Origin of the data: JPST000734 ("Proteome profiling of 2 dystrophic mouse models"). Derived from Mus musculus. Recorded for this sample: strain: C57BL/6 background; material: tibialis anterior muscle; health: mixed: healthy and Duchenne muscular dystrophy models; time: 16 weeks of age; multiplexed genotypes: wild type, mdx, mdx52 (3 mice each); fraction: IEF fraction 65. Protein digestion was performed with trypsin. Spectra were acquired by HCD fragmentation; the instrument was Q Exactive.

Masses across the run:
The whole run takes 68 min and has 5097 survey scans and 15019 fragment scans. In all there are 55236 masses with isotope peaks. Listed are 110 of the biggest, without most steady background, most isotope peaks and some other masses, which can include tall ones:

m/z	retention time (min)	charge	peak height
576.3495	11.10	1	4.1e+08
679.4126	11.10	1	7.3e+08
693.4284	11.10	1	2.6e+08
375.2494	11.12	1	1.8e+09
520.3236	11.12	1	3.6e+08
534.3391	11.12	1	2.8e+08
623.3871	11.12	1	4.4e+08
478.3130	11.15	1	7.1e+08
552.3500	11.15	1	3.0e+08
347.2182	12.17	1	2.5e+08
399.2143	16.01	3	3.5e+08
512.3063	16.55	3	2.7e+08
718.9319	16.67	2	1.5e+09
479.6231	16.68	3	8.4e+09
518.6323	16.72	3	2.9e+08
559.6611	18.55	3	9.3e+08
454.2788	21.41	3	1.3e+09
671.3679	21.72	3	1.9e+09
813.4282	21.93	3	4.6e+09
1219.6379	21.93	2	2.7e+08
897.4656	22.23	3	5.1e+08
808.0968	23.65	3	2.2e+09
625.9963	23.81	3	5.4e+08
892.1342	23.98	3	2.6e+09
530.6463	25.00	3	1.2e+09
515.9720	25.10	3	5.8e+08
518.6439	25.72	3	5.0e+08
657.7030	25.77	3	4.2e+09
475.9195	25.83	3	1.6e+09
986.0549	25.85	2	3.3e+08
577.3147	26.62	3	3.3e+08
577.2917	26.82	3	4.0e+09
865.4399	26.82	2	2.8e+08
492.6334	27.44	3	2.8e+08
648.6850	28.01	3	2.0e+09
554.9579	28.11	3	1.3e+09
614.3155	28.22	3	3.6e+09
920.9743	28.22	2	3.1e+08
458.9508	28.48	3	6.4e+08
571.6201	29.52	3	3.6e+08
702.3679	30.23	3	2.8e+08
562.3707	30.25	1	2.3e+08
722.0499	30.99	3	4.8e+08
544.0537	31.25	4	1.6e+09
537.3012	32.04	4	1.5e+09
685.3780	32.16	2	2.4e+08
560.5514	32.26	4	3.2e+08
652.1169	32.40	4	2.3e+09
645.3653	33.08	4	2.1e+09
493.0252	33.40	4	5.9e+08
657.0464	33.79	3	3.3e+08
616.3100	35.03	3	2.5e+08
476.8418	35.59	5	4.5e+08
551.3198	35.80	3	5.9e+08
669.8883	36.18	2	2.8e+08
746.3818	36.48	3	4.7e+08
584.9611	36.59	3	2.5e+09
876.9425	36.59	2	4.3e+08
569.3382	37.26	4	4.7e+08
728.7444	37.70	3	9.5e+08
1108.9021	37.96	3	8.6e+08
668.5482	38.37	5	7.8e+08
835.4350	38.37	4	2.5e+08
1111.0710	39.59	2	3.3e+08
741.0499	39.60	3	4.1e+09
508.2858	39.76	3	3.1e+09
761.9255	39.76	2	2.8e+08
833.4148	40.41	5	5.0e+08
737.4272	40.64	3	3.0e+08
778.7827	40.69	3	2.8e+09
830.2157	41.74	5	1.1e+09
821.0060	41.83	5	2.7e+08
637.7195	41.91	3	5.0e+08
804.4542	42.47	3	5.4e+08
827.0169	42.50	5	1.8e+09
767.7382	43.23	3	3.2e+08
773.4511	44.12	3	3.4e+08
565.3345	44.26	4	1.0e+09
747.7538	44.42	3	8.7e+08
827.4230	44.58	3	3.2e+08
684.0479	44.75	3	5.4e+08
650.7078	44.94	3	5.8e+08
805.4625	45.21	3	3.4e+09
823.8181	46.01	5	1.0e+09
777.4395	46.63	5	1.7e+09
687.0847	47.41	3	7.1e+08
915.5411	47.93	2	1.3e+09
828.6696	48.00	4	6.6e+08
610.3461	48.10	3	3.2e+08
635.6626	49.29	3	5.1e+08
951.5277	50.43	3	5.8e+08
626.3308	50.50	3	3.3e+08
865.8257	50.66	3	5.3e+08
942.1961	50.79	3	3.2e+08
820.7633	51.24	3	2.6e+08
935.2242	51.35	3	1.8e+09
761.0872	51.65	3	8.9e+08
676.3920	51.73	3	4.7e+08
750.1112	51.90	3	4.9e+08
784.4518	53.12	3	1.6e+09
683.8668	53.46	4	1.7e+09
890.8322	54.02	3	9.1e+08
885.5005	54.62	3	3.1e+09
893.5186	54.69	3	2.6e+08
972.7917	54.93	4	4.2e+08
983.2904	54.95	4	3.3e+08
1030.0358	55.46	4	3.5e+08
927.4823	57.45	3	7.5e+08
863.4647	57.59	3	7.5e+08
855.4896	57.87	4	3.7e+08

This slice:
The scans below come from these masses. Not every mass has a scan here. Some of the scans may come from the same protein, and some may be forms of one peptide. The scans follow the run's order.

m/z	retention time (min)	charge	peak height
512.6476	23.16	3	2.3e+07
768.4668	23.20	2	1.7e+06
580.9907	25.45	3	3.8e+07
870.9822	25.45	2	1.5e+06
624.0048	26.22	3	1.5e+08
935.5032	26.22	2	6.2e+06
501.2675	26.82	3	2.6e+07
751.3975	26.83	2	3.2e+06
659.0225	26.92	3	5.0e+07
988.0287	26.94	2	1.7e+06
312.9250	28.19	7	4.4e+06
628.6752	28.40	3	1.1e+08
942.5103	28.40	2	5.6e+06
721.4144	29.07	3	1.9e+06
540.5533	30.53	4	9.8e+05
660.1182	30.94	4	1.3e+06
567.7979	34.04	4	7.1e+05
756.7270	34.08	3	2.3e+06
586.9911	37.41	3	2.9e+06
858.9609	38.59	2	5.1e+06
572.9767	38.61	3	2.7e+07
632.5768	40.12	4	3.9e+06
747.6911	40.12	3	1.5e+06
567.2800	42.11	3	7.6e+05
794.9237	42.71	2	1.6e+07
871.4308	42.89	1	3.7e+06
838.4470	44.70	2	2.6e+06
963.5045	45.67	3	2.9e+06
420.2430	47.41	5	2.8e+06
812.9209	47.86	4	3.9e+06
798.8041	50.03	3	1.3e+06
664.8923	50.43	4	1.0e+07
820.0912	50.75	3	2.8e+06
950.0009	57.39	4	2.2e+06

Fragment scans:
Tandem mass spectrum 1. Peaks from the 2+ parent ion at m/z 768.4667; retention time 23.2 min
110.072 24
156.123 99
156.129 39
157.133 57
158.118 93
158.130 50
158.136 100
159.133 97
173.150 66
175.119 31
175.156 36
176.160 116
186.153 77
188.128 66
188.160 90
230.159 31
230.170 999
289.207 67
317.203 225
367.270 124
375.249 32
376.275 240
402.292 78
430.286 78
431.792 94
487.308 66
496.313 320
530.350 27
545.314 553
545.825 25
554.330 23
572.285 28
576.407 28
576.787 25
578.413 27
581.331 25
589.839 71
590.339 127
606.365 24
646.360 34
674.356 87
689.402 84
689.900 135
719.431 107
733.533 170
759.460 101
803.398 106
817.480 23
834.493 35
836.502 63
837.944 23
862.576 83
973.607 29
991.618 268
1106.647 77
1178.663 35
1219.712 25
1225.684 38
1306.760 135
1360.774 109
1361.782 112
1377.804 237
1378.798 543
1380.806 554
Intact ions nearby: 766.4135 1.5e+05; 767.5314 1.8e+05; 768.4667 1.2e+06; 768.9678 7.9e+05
Identified fragments:
230.170 whole tag
289.207 a1
317.203 b1
376.275 y1
402.292 a2
430.286 b2
487.308 y4-H2O++
496.313 y4++
545.314 b3
646.360 a4
674.356 b4
733.533 y2
759.460 parent-H2O++
803.398 b5
862.576 y3
973.607 y4-H2O
991.618 y4
1106.647 y5
Best match: [TMT6plex]-SLDEEK[TMT6plex]K[TMT6plex]
Est. probability: 99%

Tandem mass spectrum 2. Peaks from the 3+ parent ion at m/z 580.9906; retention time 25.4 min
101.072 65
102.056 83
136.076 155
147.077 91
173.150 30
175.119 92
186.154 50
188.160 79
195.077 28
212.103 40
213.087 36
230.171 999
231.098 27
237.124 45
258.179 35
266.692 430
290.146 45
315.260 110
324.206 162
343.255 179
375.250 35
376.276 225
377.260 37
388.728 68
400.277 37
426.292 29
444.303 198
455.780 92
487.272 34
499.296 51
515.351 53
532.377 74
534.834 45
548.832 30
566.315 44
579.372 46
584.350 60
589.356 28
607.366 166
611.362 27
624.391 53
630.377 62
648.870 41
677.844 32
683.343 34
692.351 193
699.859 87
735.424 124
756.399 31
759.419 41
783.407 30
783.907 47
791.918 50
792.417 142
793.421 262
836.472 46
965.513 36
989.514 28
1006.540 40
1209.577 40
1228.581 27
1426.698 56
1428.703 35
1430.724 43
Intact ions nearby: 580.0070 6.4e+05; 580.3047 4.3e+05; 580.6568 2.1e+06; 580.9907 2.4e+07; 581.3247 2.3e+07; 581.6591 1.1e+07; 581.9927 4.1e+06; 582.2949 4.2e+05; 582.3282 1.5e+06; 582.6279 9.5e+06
Identified fragments:
101.072 imm Q
102.056 imm E
136.076 imm Y
213.087 int. TE-H2O
230.171 whole tag
231.098 int. TE
258.179 y2-NH3++
266.692 y2++
315.260 a1
324.206 y3++
343.255 b1
376.276 y1
388.728 y4++
426.292 b2-H2O
444.303 b2
515.351 y2-NH3
532.377 y2
579.372 a3
589.356 b3-H2O
607.366 b3
630.377 y3-NH3
683.343 b9++
699.859 y9++
735.424 b4
759.419 y4-NH3
836.472 b5
965.513 b6
989.514 y6-NH3
1006.540 y6
1209.577 b8
Best match: [TMT6plex]-LTYQTEEDRK[TMT6plex]
Est. probability: 99%

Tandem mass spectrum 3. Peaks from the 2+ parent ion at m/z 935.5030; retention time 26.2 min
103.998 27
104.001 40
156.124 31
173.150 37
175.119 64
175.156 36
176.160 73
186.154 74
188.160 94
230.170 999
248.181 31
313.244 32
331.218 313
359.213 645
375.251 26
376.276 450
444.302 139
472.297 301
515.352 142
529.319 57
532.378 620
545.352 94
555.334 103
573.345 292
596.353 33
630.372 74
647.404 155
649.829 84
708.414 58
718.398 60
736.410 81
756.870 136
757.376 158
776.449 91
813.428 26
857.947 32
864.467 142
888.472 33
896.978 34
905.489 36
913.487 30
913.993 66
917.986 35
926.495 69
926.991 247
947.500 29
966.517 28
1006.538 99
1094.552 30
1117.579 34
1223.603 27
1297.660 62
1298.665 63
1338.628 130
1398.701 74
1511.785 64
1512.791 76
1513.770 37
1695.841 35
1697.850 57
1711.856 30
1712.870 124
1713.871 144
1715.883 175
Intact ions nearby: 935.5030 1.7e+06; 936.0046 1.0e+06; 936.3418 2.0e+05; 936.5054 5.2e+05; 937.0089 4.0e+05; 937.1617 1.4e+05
Relative to scan 2, the neutral mass is about 129.04 Da heavier. Recurring here: scan 2's y1, y2 and y6. Shifted by that mass: scan 2's b1 to 472.297 (b2 here), b2 to 573.345 (b3 here), b3 to 736.410 (b4 here), b4 to 864.467 (b5 here), b6 to 1094.552 (b7 here).
Identified fragments:
230.170 whole tag
331.218 a1
359.213 b1
376.276 y1
444.302 a2
472.297 b2
515.352 y2-NH3
532.378 y2
545.352 a3
555.334 b3-H2O
573.345 b3
630.372 y3-NH3
647.404 y3
708.414 a4
718.398 b4-H2O
736.410 b4
776.449 y4
864.467 b5
888.472 y5-NH3
905.489 y5
926.495 parent-H2O++
926.991 parent-NH3++
947.500 b6-H2O
1006.538 y6
1094.552 b7
1117.579 y7-NH3
1223.603 b8
1297.660 y8
1298.665 y8 isotope
1338.628 b9
1398.701 y9
1511.785 y10
1512.791 y10 isotope
Best match: [TMT6plex]-ELTYQTEEDRK[TMT6plex]
Est. probability: 99%

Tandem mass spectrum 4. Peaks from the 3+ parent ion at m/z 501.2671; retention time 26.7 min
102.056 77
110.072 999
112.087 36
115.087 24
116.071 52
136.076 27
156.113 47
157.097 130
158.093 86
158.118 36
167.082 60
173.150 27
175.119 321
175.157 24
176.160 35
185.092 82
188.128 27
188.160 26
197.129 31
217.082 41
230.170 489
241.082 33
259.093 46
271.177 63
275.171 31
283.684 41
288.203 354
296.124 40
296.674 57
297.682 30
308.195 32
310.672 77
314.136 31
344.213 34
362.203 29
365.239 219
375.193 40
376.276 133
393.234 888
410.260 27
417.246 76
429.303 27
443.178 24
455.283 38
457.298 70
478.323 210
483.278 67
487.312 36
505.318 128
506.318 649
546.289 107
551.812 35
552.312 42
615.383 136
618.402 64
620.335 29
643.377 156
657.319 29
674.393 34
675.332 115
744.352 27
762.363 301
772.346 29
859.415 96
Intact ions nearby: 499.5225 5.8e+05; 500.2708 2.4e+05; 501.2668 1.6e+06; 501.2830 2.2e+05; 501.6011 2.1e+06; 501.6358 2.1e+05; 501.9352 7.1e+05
Identified fragments:
102.056 imm E
110.072 imm H
112.087 imm R-NH3
136.076 imm Y
157.097 int. PS-CO
158.093 y1-NH3
167.082 int. PS-H2O
175.119 y1
185.092 int. PS
217.082 int. SE
230.170 whole tag
241.082 int. EE-H2O
259.093 int. EE
271.177 y2-NH3
288.203 y2
296.124 int. PSE-H2O
314.136 int. PSE
365.239 a1
393.234 b1
417.246 y3
443.178 int. PSEE
478.323 a2
506.318 b2
546.289 y4
615.383 a3
643.377 b3
657.319 y5-H2O
675.332 y5
744.352 y6-H2O
762.363 y6
859.415 y7
Best match: [TMT6plex]-YIHPSEEELR
Est. probability: 99%

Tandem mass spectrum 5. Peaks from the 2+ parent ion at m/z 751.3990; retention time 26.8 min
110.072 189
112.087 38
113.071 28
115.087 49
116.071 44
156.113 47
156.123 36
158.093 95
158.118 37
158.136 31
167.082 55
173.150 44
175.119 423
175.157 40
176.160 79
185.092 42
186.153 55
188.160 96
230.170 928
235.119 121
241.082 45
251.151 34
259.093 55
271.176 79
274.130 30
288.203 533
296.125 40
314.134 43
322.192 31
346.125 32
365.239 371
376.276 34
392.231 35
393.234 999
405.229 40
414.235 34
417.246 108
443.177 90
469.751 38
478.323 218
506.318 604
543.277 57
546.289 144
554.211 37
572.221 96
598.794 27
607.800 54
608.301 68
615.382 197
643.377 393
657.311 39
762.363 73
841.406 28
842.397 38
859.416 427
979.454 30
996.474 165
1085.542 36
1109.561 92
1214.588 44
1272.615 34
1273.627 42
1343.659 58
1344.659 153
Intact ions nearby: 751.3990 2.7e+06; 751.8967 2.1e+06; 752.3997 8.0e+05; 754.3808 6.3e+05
Same neutral mass as scan 4, in a different charge state and at about the same time. Shared peaks include scan 4's b2, b3, y1, y2, y3, y4, y6 and y7.
Identified fragments:
110.072 imm H
112.087 imm R-NH3
158.093 y1-NH3
167.082 int. PS-H2O
175.119 y1
185.092 int. PS
230.170 whole tag
235.119 int. HP
241.082 int. EE-H2O
251.151 int. IH
259.093 int. EE
271.176 y2-NH3
288.203 y2
296.125 int. PSE-H2O
314.134 int. PSE
346.125 int. SEE
365.239 a1
393.234 b1
405.229 b5-H2O++
414.235 b5++
417.246 y3
443.177 int. PSEE
469.751 b6-H2O++
478.323 a2
506.318 b2
543.277 b7++
546.289 y4
572.221 int. PSEEE
598.794 b8-H2O++
607.800 b8++
608.301 b8++ isotope
615.382 a3
643.377 b3
762.363 y6
841.406 y7-H2O
842.397 y7-NH3
859.416 y7
979.454 y8-NH3
996.474 y8
1085.542 b7
1109.561 y9
1214.588 b8
Best match: [TMT6plex]-YIHPSEEELR
Est. probability: 99%

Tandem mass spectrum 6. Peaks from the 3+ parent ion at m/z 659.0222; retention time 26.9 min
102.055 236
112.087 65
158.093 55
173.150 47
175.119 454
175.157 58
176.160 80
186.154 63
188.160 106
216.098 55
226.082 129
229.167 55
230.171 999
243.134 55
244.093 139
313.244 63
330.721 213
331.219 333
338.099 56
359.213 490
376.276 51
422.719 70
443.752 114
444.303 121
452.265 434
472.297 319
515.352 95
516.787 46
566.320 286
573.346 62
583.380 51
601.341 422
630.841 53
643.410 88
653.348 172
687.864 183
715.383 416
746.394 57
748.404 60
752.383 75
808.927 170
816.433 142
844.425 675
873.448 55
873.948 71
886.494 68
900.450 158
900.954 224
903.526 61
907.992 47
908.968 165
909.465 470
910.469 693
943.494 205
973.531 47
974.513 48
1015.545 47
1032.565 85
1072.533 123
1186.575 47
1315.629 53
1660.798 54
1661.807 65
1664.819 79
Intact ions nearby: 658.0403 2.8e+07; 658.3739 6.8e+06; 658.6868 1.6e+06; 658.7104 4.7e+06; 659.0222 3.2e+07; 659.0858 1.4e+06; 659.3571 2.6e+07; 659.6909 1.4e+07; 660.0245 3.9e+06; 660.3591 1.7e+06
Identified fragments:
102.055 imm E
112.087 imm R-NH3
158.093 y1-NH3
175.119 y1
216.098 int. EN-CO
226.082 int. EN-H2O
230.171 whole tag
243.134 int. LE
244.093 int. EN
330.721 y3++
331.219 a1
359.213 b1
443.752 y5-NH3++
444.303 a2
452.265 y5++
472.297 b2
515.352 y2-NH3
516.787 y6++
566.320 y7++
573.346 a3
601.341 b3
630.841 y8++
643.410 y3-NH3
653.348 parent-NH3+++
687.864 y9++
715.383 b4
752.383 y10++
808.927 y11++
816.433 a5
844.425 b5
886.494 y5-NH3
903.526 y5
943.494 b6
1015.545 y6-NH3
1032.565 y6
1072.533 b7
1186.575 b8
1315.629 b9
Best match: [TMT6plex]-ELENEVENEQK[TMT6plex]R
Est. probability: 99%

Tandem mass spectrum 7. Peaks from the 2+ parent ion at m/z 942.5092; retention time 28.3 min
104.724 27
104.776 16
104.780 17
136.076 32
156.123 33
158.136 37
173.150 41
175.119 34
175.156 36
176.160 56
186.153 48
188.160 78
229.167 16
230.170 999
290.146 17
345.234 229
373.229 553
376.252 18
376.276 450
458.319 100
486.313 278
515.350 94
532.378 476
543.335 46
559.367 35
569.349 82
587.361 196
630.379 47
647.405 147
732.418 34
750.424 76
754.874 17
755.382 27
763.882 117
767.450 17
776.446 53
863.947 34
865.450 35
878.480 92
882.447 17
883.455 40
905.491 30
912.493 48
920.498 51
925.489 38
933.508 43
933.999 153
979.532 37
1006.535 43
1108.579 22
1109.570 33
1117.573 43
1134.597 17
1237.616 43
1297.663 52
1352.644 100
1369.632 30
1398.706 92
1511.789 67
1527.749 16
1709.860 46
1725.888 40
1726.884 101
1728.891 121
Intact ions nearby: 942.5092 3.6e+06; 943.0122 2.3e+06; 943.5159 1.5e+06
Compared with scan 3, the neutral mass is about 14.01 Da heavier. Recurring here: that scan's y2, y3, y4, y5, y6, y8, y9 and y10. Moved by the same mass: that scan's b1 to 373.229, b2 to 486.313, b3 to 587.361, b4 to 750.424, b5 to 878.480.
Identified fragments:
136.076 imm Y
230.170 whole tag
345.234 a1
373.229 b1
376.276 y1
458.319 a2
486.313 b2
515.350 y2-NH3
532.378 y2
559.367 a3
569.349 b3-H2O
587.361 b3
630.379 y3-NH3
647.405 y3
732.418 b4-H2O
750.424 b4
754.874 b10++
755.382 b10++ isotope
776.446 y4
878.480 b5
905.491 y5
933.508 parent-H2O++
933.999 parent-NH3++
979.532 b6
1006.535 y6
1108.579 b7
1117.573 y7-NH3
1134.597 y7
1237.616 b8
1297.663 y8
1352.644 b9
1398.706 y9
1511.789 y10
Best match: [TMT6plex]-E[Methyl]LTYQTEEDRK[TMT6plex]
Est. probability: 90%

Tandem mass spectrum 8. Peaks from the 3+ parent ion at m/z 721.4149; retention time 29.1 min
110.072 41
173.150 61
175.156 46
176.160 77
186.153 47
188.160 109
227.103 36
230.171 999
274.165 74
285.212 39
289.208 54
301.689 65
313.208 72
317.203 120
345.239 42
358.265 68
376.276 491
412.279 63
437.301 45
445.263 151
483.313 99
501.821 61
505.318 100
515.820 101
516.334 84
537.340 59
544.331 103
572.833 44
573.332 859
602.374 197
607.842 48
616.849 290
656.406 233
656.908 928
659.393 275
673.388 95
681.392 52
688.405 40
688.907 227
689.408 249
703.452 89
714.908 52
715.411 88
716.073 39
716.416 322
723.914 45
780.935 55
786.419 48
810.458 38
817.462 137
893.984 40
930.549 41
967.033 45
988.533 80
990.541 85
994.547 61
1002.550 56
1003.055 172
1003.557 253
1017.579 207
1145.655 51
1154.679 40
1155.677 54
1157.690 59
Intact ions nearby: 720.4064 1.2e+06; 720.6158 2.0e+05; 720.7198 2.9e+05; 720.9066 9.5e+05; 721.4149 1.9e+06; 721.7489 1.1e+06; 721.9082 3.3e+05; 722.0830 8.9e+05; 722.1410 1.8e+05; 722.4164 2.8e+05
Identified fragments:
227.103 int. PE
230.171 whole tag
289.208 a1
301.689 y3++
317.203 b1
358.265 y1-H2O
376.276 y1
445.263 b2
505.318 y2
515.820 b5++
516.334 a3
544.331 b3
573.332 b6++
602.374 y3
607.842 b7-H2O++
616.849 b7++
659.393 y4
673.388 b8++
714.908 b9-H2O++
715.411 parent-H2O+++
716.416 y5
723.914 b9++
780.935 b11++
817.462 y6
893.984 b13++
930.549 y7
1017.579 y8
1145.655 b6
Best match: [TMT6plex]-SQVK[TMT6plex]EDSLTGGPEK[TMT6plex]
Est. probability: 99%

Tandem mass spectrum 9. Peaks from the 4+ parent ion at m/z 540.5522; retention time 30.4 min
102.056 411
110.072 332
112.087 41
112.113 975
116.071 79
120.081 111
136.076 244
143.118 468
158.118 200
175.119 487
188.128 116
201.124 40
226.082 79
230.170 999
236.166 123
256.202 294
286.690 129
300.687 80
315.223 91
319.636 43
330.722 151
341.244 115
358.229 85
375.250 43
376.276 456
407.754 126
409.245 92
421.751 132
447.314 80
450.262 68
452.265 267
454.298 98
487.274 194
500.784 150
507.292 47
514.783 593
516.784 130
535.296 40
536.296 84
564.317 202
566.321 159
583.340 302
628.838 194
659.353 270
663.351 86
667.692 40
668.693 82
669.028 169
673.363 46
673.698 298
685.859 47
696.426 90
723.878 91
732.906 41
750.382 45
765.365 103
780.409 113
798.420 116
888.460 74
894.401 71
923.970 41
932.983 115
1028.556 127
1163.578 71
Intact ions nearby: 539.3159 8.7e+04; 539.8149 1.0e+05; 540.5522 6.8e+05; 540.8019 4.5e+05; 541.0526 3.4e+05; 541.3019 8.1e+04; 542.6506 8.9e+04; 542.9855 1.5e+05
Relative to scan 6, this peptide measures about 184.13 Da heavier. Shared peaks include scan 6's y1, y3++, y5++, y6++ and y7++. Moved by the same mass: that scan's b5 to 1028.556 (b6 here).
Identified fragments:
102.056 imm E
112.087 imm R-NH3
175.119 y1
230.170 whole tag
330.722 y3++
450.262 b5++
452.265 y5++
514.783 b6++
516.784 y6++
536.296 parent-NH3++++
564.317 b7++
566.321 y7++
628.838 b8++
685.859 b9++
750.382 b10++
1028.556 b6
Best match: [TMT6plex]-RE[Methyl]LE[Methyl]NEVENEQK[TMT6plex]R
Est. probability: 60%
Other candidates: [TMT6plex]-R[Methyl]E[Methyl]LENEVENEQK[TMT6plex]R (prob. 10%); [TMT6plex]-R[Methyl]ELE[Methyl]NEVENEQK[TMT6plex]R (prob. 10%); something else (prob. 20%)

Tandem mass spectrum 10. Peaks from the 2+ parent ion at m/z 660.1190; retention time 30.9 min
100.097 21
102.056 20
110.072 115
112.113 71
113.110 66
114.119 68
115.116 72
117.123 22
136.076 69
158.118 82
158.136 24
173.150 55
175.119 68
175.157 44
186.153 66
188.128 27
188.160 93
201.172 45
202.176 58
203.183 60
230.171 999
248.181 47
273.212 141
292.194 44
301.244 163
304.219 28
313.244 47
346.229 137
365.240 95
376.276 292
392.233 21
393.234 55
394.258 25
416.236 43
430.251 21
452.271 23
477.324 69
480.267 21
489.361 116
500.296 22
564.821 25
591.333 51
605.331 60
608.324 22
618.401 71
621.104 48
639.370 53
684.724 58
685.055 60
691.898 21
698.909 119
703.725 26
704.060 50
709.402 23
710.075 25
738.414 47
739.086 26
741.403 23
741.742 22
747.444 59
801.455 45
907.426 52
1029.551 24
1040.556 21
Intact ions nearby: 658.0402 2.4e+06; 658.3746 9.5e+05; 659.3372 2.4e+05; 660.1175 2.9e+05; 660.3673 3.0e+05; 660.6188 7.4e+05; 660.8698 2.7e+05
Identified fragments: none
Best match: no reliable match

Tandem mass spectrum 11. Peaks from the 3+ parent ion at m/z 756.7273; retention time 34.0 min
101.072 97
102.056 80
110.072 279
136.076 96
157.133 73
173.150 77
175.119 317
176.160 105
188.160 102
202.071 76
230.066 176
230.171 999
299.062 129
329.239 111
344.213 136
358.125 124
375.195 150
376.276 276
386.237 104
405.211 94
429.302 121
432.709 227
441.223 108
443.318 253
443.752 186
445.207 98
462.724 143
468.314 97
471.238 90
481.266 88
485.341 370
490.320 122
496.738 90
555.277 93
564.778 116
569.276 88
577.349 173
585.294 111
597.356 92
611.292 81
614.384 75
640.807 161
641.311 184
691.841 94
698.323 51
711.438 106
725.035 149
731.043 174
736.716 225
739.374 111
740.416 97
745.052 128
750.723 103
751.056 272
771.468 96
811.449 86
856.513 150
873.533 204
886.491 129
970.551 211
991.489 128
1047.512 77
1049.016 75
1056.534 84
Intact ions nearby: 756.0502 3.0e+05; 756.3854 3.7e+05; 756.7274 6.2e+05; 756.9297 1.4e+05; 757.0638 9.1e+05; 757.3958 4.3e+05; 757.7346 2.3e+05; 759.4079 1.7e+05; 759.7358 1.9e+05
Identified fragments:
101.072 imm Q
102.056 imm E
175.119 y1
230.171 whole tag
329.239 b1
386.237 y4-H2O++
443.752 y5-NH3++
468.314 b2-NH3
485.341 b2
585.294 y7++
597.356 b3-NH3
614.384 b3
640.807 y8-H2O++
641.311 y8-H2O++ isotope
698.323 y9-NH3++
750.723 parent-H2O+++
751.056 parent-NH3+++
771.468 y4-H2O
856.513 b5
886.491 y5-NH3
970.551 b6
Best match: [TMT6plex]-VRELENEVENEQK[TMT6plex]R plus a calcium ion in place of two protons (+37.947 Da), site not determined
Est. probability: 90%

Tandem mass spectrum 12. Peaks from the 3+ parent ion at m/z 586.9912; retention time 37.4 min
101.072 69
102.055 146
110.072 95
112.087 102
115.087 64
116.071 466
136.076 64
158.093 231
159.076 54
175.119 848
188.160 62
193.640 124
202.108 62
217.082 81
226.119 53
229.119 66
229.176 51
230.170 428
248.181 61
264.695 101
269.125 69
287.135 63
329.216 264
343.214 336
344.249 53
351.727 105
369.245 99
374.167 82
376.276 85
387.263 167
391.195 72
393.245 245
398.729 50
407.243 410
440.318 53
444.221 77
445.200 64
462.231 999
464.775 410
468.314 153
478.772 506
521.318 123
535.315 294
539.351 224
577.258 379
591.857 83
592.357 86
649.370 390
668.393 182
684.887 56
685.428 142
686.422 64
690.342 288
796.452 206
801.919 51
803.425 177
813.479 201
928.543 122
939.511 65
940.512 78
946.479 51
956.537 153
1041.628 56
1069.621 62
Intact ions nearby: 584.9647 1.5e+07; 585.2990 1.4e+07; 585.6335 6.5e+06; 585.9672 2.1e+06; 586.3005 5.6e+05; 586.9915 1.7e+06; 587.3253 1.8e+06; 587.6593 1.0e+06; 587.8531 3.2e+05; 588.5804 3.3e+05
Identified fragments:
101.072 imm Q
102.055 imm E
112.087 imm R-NH3
158.093 y1-NH3
159.076 int. AS
175.119 y1
193.640 b1++
217.082 int. SE
229.119 int. LD
230.170 whole tag
287.135 y2-NH3
343.214 b4++
374.167 y3-NH3
391.195 y3
398.729 b5-NH3++
407.243 b5++
444.221 y4-H2O
445.200 y4-NH3
462.231 y4
468.314 b2-NH3
478.772 b6++
535.315 b7++
539.351 b3-NH3
577.258 y5
591.857 b8++
592.357 b8++ isotope
649.370 b9++
668.393 b4-NH3
684.887 b10++
690.342 y6
796.452 b5-NH3
803.425 y7
813.479 b5
928.543 a6
939.511 b6-NH3
946.479 y8
956.537 b6
1041.628 a7
1069.621 b7
Best match: [TMT6plex]-RVAEQE[Methyl]LLDASER
Est. probability: 90%

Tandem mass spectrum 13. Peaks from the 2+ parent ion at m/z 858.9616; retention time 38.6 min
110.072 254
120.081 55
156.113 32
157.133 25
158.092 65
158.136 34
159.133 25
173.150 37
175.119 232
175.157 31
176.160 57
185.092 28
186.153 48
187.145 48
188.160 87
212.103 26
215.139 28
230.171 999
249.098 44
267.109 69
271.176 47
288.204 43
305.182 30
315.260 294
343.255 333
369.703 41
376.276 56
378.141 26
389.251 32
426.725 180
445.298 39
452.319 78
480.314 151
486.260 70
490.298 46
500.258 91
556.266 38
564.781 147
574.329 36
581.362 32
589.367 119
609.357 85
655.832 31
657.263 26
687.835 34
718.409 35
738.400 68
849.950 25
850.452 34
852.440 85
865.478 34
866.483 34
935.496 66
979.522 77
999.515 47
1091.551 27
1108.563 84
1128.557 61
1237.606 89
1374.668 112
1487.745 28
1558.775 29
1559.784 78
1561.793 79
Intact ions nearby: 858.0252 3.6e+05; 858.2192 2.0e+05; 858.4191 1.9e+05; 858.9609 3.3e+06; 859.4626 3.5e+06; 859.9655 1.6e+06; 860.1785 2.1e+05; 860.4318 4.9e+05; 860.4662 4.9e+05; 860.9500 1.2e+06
Identified fragments:
110.072 imm H
120.081 imm F
158.092 y1-NH3
175.119 y1
187.145 int. TL-CO
215.139 int. TL
230.171 whole tag
249.098 int. HE-H2O
267.109 int. HE
271.176 y2-NH3
288.204 y2
315.260 a1
343.255 b1
389.251 y3
452.319 a2
480.314 b2
490.298 y4
500.258 b6++
556.266 b7-NH3++
564.781 b7++
581.362 a3
589.367 y5
609.357 b3
655.832 b9-H2O++
687.835 y11++
718.409 y6
738.400 b4
849.950 parent-H2O++
850.452 parent-NH3++
852.440 b5
865.478 y7
866.483 y7 isotope
979.522 y8
999.515 b6
1108.563 y9
1128.557 b7
1237.606 y10
1374.668 y11
Best match: [TMT6plex]-LHEENFEVTTLR
Est. probability: 99%

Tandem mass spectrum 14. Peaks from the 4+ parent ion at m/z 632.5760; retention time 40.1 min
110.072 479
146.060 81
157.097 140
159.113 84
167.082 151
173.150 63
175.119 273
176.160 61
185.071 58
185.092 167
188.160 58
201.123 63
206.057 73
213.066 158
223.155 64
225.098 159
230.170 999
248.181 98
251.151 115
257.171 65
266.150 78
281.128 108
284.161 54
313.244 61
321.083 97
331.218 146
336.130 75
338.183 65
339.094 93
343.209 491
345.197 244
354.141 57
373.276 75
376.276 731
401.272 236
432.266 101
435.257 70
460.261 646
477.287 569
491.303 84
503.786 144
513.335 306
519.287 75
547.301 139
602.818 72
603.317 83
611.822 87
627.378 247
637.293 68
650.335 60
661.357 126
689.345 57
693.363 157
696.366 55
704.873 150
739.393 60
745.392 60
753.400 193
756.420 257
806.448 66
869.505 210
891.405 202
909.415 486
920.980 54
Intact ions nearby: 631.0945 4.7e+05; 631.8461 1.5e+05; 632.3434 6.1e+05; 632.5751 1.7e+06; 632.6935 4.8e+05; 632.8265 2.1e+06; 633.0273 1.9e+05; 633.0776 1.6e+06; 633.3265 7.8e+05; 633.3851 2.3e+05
Identified fragments:
110.072 imm H
157.097 int. PS-CO
167.082 int. PS-H2O
185.092 int. PS
223.155 int. HL-CO
225.098 int. SH
230.170 whole tag
251.151 int. HL
257.171 y2++
266.150 int. PSV-H2O
284.161 int. PSV
331.218 b1
336.130 int. ESH-H2O
338.183 int. SHL
354.141 int. ESH
376.276 y1
432.266 a2
435.257 y5++
460.261 b2
503.786 y6++
513.335 y2
547.301 y7++
602.818 y8-H2O++
603.317 y8-H2O++ isotope
611.822 y8++
627.378 y3
637.293 int. PSVESH
650.335 b3
661.357 y9++
689.345 b4-H2O
696.366 y10-NH3++
704.873 y10++
739.393 y4-NH3
753.400 y11++
756.420 y4
869.505 y5
891.405 b6-H2O
909.415 b6
Best match: [TMT6plex]-TEW[Trp->Kynurenin]GSDLPSVESHLENHK[TMT6plex]
Est. probability: 90%

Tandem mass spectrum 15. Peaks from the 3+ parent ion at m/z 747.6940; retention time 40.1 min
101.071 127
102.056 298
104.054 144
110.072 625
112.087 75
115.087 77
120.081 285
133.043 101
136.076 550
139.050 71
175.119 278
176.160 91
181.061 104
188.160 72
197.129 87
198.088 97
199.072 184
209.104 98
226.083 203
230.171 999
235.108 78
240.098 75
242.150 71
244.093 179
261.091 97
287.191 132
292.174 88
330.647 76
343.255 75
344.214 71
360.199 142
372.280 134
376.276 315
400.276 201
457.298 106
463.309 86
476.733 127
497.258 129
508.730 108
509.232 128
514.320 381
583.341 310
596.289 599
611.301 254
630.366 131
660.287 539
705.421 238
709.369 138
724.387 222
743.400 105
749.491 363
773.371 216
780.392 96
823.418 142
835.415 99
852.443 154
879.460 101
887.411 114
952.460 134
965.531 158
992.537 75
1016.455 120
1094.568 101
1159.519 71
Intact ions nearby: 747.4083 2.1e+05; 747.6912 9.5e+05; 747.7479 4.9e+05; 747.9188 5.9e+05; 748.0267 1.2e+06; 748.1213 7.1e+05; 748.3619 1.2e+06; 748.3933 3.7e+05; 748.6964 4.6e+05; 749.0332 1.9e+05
Identified fragments:
101.071 imm Q
102.056 imm E
104.054 imm M
110.072 imm H
112.087 imm R-NH3
175.119 y1
230.171 whole tag
360.199 y3
497.258 y4
596.289 b4-CH4SO
611.301 y5
660.287 b4
709.369 b5-CH4SO
724.387 y6
773.371 b5
823.418 b6-CH4SO
835.415 y7-NH3
852.443 y7
887.411 b6
952.460 b7-CH4SO
965.531 y8
1016.455 b7
1094.568 y9
Best match: [TMT6plex]-M[Oxidation]EGD[Dehydrated]LNEMEIQLNHANR
Est. probability: 80%
Other candidates: [TMT6plex]-M[Oxidation]E[Dehydrated]GDLNEMEIQLNHANR (prob. 10%)

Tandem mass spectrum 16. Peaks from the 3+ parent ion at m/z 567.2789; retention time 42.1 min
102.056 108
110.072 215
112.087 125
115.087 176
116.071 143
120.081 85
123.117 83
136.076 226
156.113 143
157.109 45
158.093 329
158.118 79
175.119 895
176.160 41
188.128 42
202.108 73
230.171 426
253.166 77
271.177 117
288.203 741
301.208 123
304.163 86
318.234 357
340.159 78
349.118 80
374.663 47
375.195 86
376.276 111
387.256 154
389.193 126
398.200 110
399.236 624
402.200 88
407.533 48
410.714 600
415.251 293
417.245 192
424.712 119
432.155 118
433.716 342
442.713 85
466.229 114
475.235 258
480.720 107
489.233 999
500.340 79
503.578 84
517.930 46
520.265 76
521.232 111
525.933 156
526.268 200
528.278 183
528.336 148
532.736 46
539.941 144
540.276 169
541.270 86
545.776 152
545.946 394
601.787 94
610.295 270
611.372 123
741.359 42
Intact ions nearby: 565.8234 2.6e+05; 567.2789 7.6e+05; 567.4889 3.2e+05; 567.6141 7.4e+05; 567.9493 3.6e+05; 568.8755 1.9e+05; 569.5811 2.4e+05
Identified fragments:
102.056 imm E
112.087 imm R-NH3
157.109 y1-H2O
158.093 y1-NH3
175.119 y1
230.171 whole tag
271.177 y2-NH3
288.203 y2
301.208 b1
340.159 y5-H2O++
387.256 a2
399.236 y3-H2O
415.251 b2
417.245 y3
500.340 a3
528.336 b3
545.946 parent-CH4SO+++
611.372 b4-CH4SO
Best match: [TMT6plex]-ANLM[Oxidation]QAEIEELR + a calcium ion in place of two protons (+37.947 Da) (site open)
Est. probability: 90%

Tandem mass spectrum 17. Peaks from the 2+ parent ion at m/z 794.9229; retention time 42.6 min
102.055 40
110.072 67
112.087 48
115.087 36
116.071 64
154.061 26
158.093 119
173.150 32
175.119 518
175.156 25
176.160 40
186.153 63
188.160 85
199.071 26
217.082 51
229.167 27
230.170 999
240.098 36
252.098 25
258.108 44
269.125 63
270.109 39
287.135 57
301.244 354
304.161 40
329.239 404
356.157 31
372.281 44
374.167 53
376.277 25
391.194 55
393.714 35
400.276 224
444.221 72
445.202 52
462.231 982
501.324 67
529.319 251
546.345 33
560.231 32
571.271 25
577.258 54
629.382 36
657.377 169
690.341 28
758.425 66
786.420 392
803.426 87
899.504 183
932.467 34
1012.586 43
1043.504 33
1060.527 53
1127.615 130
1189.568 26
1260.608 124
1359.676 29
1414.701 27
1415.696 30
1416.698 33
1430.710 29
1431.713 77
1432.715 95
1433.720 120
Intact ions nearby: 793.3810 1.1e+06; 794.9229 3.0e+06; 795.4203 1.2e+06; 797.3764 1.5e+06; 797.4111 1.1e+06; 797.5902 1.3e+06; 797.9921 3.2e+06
Relative to scan 12, the neutral mass is about 170.12 Da lighter. Shared peaks include that scan's y1, y3, y4, y5, y6 and y7. Shifted by that mass: scan 12's b6 to 786.420 (b5 here), b7 to 899.504 (b6 here).
Identified fragments:
102.055 imm E
112.087 imm R-NH3
158.093 y1-NH3
175.119 y1
199.071 int. SE-H2O
217.082 int. SE
230.170 whole tag
240.098 int. EQ-H2O
258.108 int. EQ
287.135 y2-NH3
301.244 a1
304.161 y2
329.239 b1
372.281 a2
374.167 y3-NH3
391.194 y3
400.276 b2
444.221 y4-H2O
445.202 y4-NH3
462.231 y4
501.324 a3
529.319 b3
560.231 y5-NH3
577.258 y5
629.382 a4
657.377 b4
690.341 y6
758.425 a5
786.420 b5
803.426 y7
899.504 b6
932.467 y8
1012.586 b7
1043.504 y9-NH3
1060.527 y9
1127.615 b8
1189.568 y10
1260.608 y11
Best match: [TMT6plex]-VAEQELLDASER
Est. probability: 99%

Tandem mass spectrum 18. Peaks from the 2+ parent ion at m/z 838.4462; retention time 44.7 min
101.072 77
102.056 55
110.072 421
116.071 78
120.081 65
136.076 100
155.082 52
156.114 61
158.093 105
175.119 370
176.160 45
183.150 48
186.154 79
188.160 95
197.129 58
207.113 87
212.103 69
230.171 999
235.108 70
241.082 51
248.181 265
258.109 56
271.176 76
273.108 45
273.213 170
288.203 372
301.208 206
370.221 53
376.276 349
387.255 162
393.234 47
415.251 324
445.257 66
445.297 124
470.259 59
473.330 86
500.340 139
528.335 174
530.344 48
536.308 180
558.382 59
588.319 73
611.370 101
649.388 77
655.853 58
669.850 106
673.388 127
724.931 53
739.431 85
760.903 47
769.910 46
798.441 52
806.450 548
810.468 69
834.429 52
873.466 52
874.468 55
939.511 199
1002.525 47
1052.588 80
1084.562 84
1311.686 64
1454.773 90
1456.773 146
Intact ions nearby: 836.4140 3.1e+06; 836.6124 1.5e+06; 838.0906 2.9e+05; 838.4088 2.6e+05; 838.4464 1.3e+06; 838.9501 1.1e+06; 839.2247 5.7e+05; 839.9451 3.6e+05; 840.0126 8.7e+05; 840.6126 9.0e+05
Identified fragments:
101.072 imm Q
102.056 imm E
158.093 y1-NH3
175.119 y1
230.171 whole tag
271.176 y2-NH3
273.213 a1
288.203 y2
301.208 b1
387.255 a2
415.251 b2
500.340 a3
528.335 b3
611.370 b4-CH4SO
673.388 y5
739.431 b5-CH4SO
806.450 parent-CH4SO++
810.468 b6-CH4SO
873.466 y7
874.468 b6
939.511 b7-CH4SO
1052.588 b8-CH4SO
1084.562 y9-CH4SO
1311.686 y11-CH4SO
Best match: [TMT6plex]-ANLM[Oxidation]QAEIE[Methyl]ELR
Est. probability: 45%
Other candidates: [TMT6plex]-ANLM[Oxidation]QAEIEE[Methyl]LR (prob. 45%); something else (prob. 10%)

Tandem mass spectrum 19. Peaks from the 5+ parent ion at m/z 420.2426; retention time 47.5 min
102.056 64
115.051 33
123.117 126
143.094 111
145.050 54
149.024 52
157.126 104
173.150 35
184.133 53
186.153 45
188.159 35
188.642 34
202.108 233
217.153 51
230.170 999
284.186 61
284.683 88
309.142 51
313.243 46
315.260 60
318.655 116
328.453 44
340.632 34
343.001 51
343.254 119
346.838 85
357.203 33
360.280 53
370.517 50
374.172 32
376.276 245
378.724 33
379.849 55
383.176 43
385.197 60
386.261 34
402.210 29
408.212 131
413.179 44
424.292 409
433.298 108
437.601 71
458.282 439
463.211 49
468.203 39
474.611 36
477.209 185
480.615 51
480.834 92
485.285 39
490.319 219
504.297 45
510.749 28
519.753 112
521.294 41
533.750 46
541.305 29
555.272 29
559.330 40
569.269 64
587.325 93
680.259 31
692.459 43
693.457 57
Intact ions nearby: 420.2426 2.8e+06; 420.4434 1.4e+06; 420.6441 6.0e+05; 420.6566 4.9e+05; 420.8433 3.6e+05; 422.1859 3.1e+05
Identified fragments:
102.056 imm E
188.642 y1++
217.153 y2++
230.170 whole tag
315.260 a1
343.254 b1
376.276 y1
424.292 y4++
433.298 y2
458.282 b2
480.615 y9+++
480.834 y5++
490.319 y3
504.297 y10+++
559.330 a3
587.325 b3
Best match: [TMT6plex]-LDEAEQLALK[TMT6plex]GGK[TMT6plex] plus a calcium ion in place of two protons (+37.947 Da), site not determined
Est. probability: 45%
Other candidates: [TMT6plex]-LDEAEQIALK[TMT6plex]GGK[TMT6plex], carrying a calcium ion in place of two protons (+37.947 Da) at an undetermined site (prob. 45%)

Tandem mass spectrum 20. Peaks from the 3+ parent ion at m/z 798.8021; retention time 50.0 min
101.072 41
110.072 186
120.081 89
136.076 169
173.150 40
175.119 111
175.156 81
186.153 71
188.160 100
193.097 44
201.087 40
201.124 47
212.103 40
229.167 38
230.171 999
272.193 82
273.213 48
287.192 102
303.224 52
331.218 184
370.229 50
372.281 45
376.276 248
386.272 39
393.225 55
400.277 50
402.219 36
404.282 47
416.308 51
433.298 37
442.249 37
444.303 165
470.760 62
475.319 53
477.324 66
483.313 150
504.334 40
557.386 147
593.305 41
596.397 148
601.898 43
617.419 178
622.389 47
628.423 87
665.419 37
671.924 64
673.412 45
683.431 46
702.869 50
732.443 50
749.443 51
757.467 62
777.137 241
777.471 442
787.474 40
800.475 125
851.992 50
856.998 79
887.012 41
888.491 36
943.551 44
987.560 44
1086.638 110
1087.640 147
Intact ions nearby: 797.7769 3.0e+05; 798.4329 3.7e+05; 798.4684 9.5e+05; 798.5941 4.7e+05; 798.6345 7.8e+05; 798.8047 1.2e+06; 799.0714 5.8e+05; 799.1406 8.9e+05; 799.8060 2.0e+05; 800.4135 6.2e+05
Identified fragments:
101.072 imm Q
230.171 whole tag
303.224 a1
331.218 b1
376.276 y1
416.308 a2
444.303 b2
504.334 y2
557.386 b3
601.898 y6++
617.419 y3
628.423 b4
732.443 y4
757.467 b5
777.137 parent-CH4SO+++
777.471 parent-CH4SO+++ isotope
987.560 b7
Best match: [TMT6plex]-TILAETEGM[Oxidation]LK[TMT6plex]DLQK[TMT6plex] at M+1
Est. probability: 99%

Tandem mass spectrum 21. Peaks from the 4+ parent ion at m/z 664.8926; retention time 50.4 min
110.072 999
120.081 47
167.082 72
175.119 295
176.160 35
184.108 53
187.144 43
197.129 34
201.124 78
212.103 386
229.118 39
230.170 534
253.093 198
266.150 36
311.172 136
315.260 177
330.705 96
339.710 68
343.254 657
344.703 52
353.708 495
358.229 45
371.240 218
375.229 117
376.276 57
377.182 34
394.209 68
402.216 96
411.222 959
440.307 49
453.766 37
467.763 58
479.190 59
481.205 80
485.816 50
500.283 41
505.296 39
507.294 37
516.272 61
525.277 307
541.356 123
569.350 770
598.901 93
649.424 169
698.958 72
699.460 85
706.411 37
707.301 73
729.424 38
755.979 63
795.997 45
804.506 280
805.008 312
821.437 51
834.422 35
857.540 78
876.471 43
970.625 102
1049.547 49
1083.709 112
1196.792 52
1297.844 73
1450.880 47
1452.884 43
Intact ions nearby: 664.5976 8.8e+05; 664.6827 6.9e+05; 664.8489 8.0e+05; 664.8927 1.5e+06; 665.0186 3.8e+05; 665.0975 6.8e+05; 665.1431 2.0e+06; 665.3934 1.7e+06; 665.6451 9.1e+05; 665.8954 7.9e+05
Identified fragments:
110.072 imm H
175.119 y1
184.108 int. PN-CO
197.129 int. PV
201.124 int. VT
212.103 int. PN
229.118 int. DL
230.170 whole tag
253.093 int. HD
311.172 int. PNV
315.260 a1
343.254 b1
344.703 b4-H2O++
353.708 b4++
371.240 y3
402.216 b5-H2O++
411.222 b5++
440.307 b2
467.763 b6++
479.190 int. PEHD
481.205 int. HDLD
485.816 y6++
500.283 y4
516.272 b7-H2O++
525.277 b7++
541.356 a3
569.350 b3
598.901 y8++
649.424 y9++
698.958 y10++
699.460 y10++ isotope
706.411 b4
707.301 int. PEHDLD
755.979 y11++
795.997 y12-NH3++
804.506 y12++
805.008 y12++ isotope
821.437 b5
857.540 y5
970.625 y6
1049.547 b7
1083.709 y7
1196.792 y8
1297.844 y9
Best match: [TMT6plex]-IPEHDLDPNVTIILK[TMT6plex]EPVR
Est. probability: 99%

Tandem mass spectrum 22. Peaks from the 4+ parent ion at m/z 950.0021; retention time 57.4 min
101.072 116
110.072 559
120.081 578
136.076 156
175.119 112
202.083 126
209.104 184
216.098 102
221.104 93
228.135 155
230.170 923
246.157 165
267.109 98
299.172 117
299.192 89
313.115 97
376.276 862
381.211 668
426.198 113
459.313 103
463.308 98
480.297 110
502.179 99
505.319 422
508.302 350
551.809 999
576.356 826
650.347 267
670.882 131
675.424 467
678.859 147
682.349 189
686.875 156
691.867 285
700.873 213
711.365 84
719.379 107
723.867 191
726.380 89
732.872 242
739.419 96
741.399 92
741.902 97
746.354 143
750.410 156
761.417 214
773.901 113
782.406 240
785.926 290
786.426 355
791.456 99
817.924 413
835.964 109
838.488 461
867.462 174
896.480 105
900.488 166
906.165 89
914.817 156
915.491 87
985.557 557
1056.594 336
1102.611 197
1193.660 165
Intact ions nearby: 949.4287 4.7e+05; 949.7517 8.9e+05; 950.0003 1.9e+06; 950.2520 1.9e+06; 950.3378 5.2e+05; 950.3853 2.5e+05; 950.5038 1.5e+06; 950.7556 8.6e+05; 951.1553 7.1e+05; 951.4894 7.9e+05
Identified fragments:
101.072 imm Q
110.072 imm H
120.081 imm F
136.076 imm Y
202.083 int. SN
209.104 int. HA
216.098 int. NT
228.135 int. VQ
230.170 whole tag
267.109 int. EH
299.172 int. AVQ
376.276 y1
381.211 b4++
505.319 y2
551.809 b7++
576.356 y3
675.424 y4
682.349 b9++
723.867 b10-H2O++
732.872 b10++
761.417 b4
773.901 b11-NH3++
782.406 b11++
817.924 b12++
838.488 y5
867.462 b13++
915.491 y14-H2O++
985.557 y6
1056.594 y7
1102.611 b7
1193.660 y8
Best match: [TMT6plex]-YRPDLIDM[Oxidation]NTVAVQSNLANLEHAFYVAEK[TMT6plex] at M+1
Est. probability: 80%
Other candidates: [TMT6plex]-YRPDLIDM[Oxidation]NTVAVQSNLAN[Deamidated]LEHAFYVAEK[TMT6plex] (prob. 15%)

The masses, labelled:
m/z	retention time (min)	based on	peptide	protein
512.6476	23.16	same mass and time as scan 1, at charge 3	[TMT6plex]-SLDEEK[TMT6plex]K[TMT6plex]	Dst (or a close relative)
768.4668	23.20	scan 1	[TMT6plex]-SLDEEK[TMT6plex]K[TMT6plex]	Dst (or a close relative)
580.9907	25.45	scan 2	[TMT6plex]-LTYQTEEDRK[TMT6plex]	Myh4 (or a close relative)
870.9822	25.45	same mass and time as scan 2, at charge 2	[TMT6plex]-LTYQTEEDRK[TMT6plex]	Myh4 (or a close relative)
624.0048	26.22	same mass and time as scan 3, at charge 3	[TMT6plex]-ELTYQTEEDRK[TMT6plex]	Myh4 (or a close relative)
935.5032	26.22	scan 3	[TMT6plex]-ELTYQTEEDRK[TMT6plex]	Myh4 (or a close relative)
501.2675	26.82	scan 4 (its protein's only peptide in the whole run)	[TMT6plex]-YIHPSEEELR	Tmem161a (rests on one peptide)
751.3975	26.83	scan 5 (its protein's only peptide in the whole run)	[TMT6plex]-YIHPSEEELR	Tmem161a (rests on one peptide)
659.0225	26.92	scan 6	[TMT6plex]-ELENEVENEQK[TMT6plex]R	Myh4
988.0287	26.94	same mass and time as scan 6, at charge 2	[TMT6plex]-ELENEVENEQK[TMT6plex]R	Myh4
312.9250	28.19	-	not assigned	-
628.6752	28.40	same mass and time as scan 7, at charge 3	[TMT6plex]-E[Methyl]LTYQTEEDRK[TMT6plex]	Myh4 (or a close relative)
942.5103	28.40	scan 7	[TMT6plex]-E[Methyl]LTYQTEEDRK[TMT6plex]	Myh4 (or a close relative)
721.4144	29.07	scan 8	[TMT6plex]-SQVK[TMT6plex]EDSLTGGPEK[TMT6plex]	Dst
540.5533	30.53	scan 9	[TMT6plex]-RE[Methyl]LE[Methyl]NEVENEQK[TMT6plex]R (uncertain)	Myh4, if the peptide is right
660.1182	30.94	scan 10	not assigned	-
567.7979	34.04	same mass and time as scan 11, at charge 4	[TMT6plex]-VRELENEVENEQK[TMT6plex]R with a calcium ion in place of two protons (+37.947 Da); the site is not settled	Myh4
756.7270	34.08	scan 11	[TMT6plex]-VRELENEVENEQK[TMT6plex]R plus a calcium ion in place of two protons (+37.947 Da), site not determined	Myh4
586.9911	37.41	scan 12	[TMT6plex]-RVAEQE[Methyl]LLDASER	Myh4
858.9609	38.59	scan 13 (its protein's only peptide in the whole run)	[TMT6plex]-LHEENFEVTTLR	Trnt1 (rests on one peptide)
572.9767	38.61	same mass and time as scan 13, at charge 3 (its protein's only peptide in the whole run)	[TMT6plex]-LHEENFEVTTLR	Trnt1 (rests on one peptide)
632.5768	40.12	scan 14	[TMT6plex]-TEW[Trp->Kynurenin]GSDLPSVESHLENHK[TMT6plex]	Dst
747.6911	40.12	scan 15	[TMT6plex]-M[Oxidation]EGD[Dehydrated]LNEMEIQLNHANR (site uncertain)	Myh4 (or a close relative)
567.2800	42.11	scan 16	[TMT6plex]-ANLM[Oxidation]QAEIEELR plus a calcium ion in place of two protons (+37.947 Da), site not determined	Myh4
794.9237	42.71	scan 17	[TMT6plex]-VAEQELLDASER	Myh4
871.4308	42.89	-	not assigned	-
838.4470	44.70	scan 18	[TMT6plex]-ANLM[Oxidation]QAEIE[Methyl]ELR (site uncertain)	Myh4
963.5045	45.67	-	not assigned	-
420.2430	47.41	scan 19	[TMT6plex]-LDEAEQLALK[TMT6plex]GGK[TMT6plex] plus a calcium ion in place of two protons (+37.947 Da), site not determined (I or L uncertain)	Myh4 (or a close relative)
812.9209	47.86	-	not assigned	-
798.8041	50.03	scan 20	[TMT6plex]-TILAETEGM[Oxidation]LK[TMT6plex]DLQK[TMT6plex] at M+1	Rrbp1
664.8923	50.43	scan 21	[TMT6plex]-IPEHDLDPNVTIILK[TMT6plex]EPVR	Rrbp1
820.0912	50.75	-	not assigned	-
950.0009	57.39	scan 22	[TMT6plex]-YRPDLIDM[Oxidation]NTVAVQSNLANLEHAFYVAEK[TMT6plex] at M+1 (uncertain)	Dst

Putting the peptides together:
- Scans 1, 8, 14 and 22: 4 peptides of Dystonin (Dst, Q91ZU6). These scans cover residues 193-221, 625-642, 1433-1439 and 2896-2909 of its 7393 residues. 1 of the peptides could also come from a close relative.
- Scans 2, 3, 6, 7, 11, 12, 15, 16, 17, 18 and 19: 9 peptides of Myosin-4 (Myh4, Q5SX39). These scans cover residues 1622-1638, 1682-1693, 1704-1716, 1801-1813, 1823-1836 and 1853-1863 of its 1939 residues. 4 of the peptides could also come from a close relative. Scan 9 may belong here too.
- Scans 20 and 21: 2 peptides of Ribosome-binding protein 1 (Rrbp1, Q99PL5). These scans cover residues 83-101 and 1332-1346 of its 1605 residues.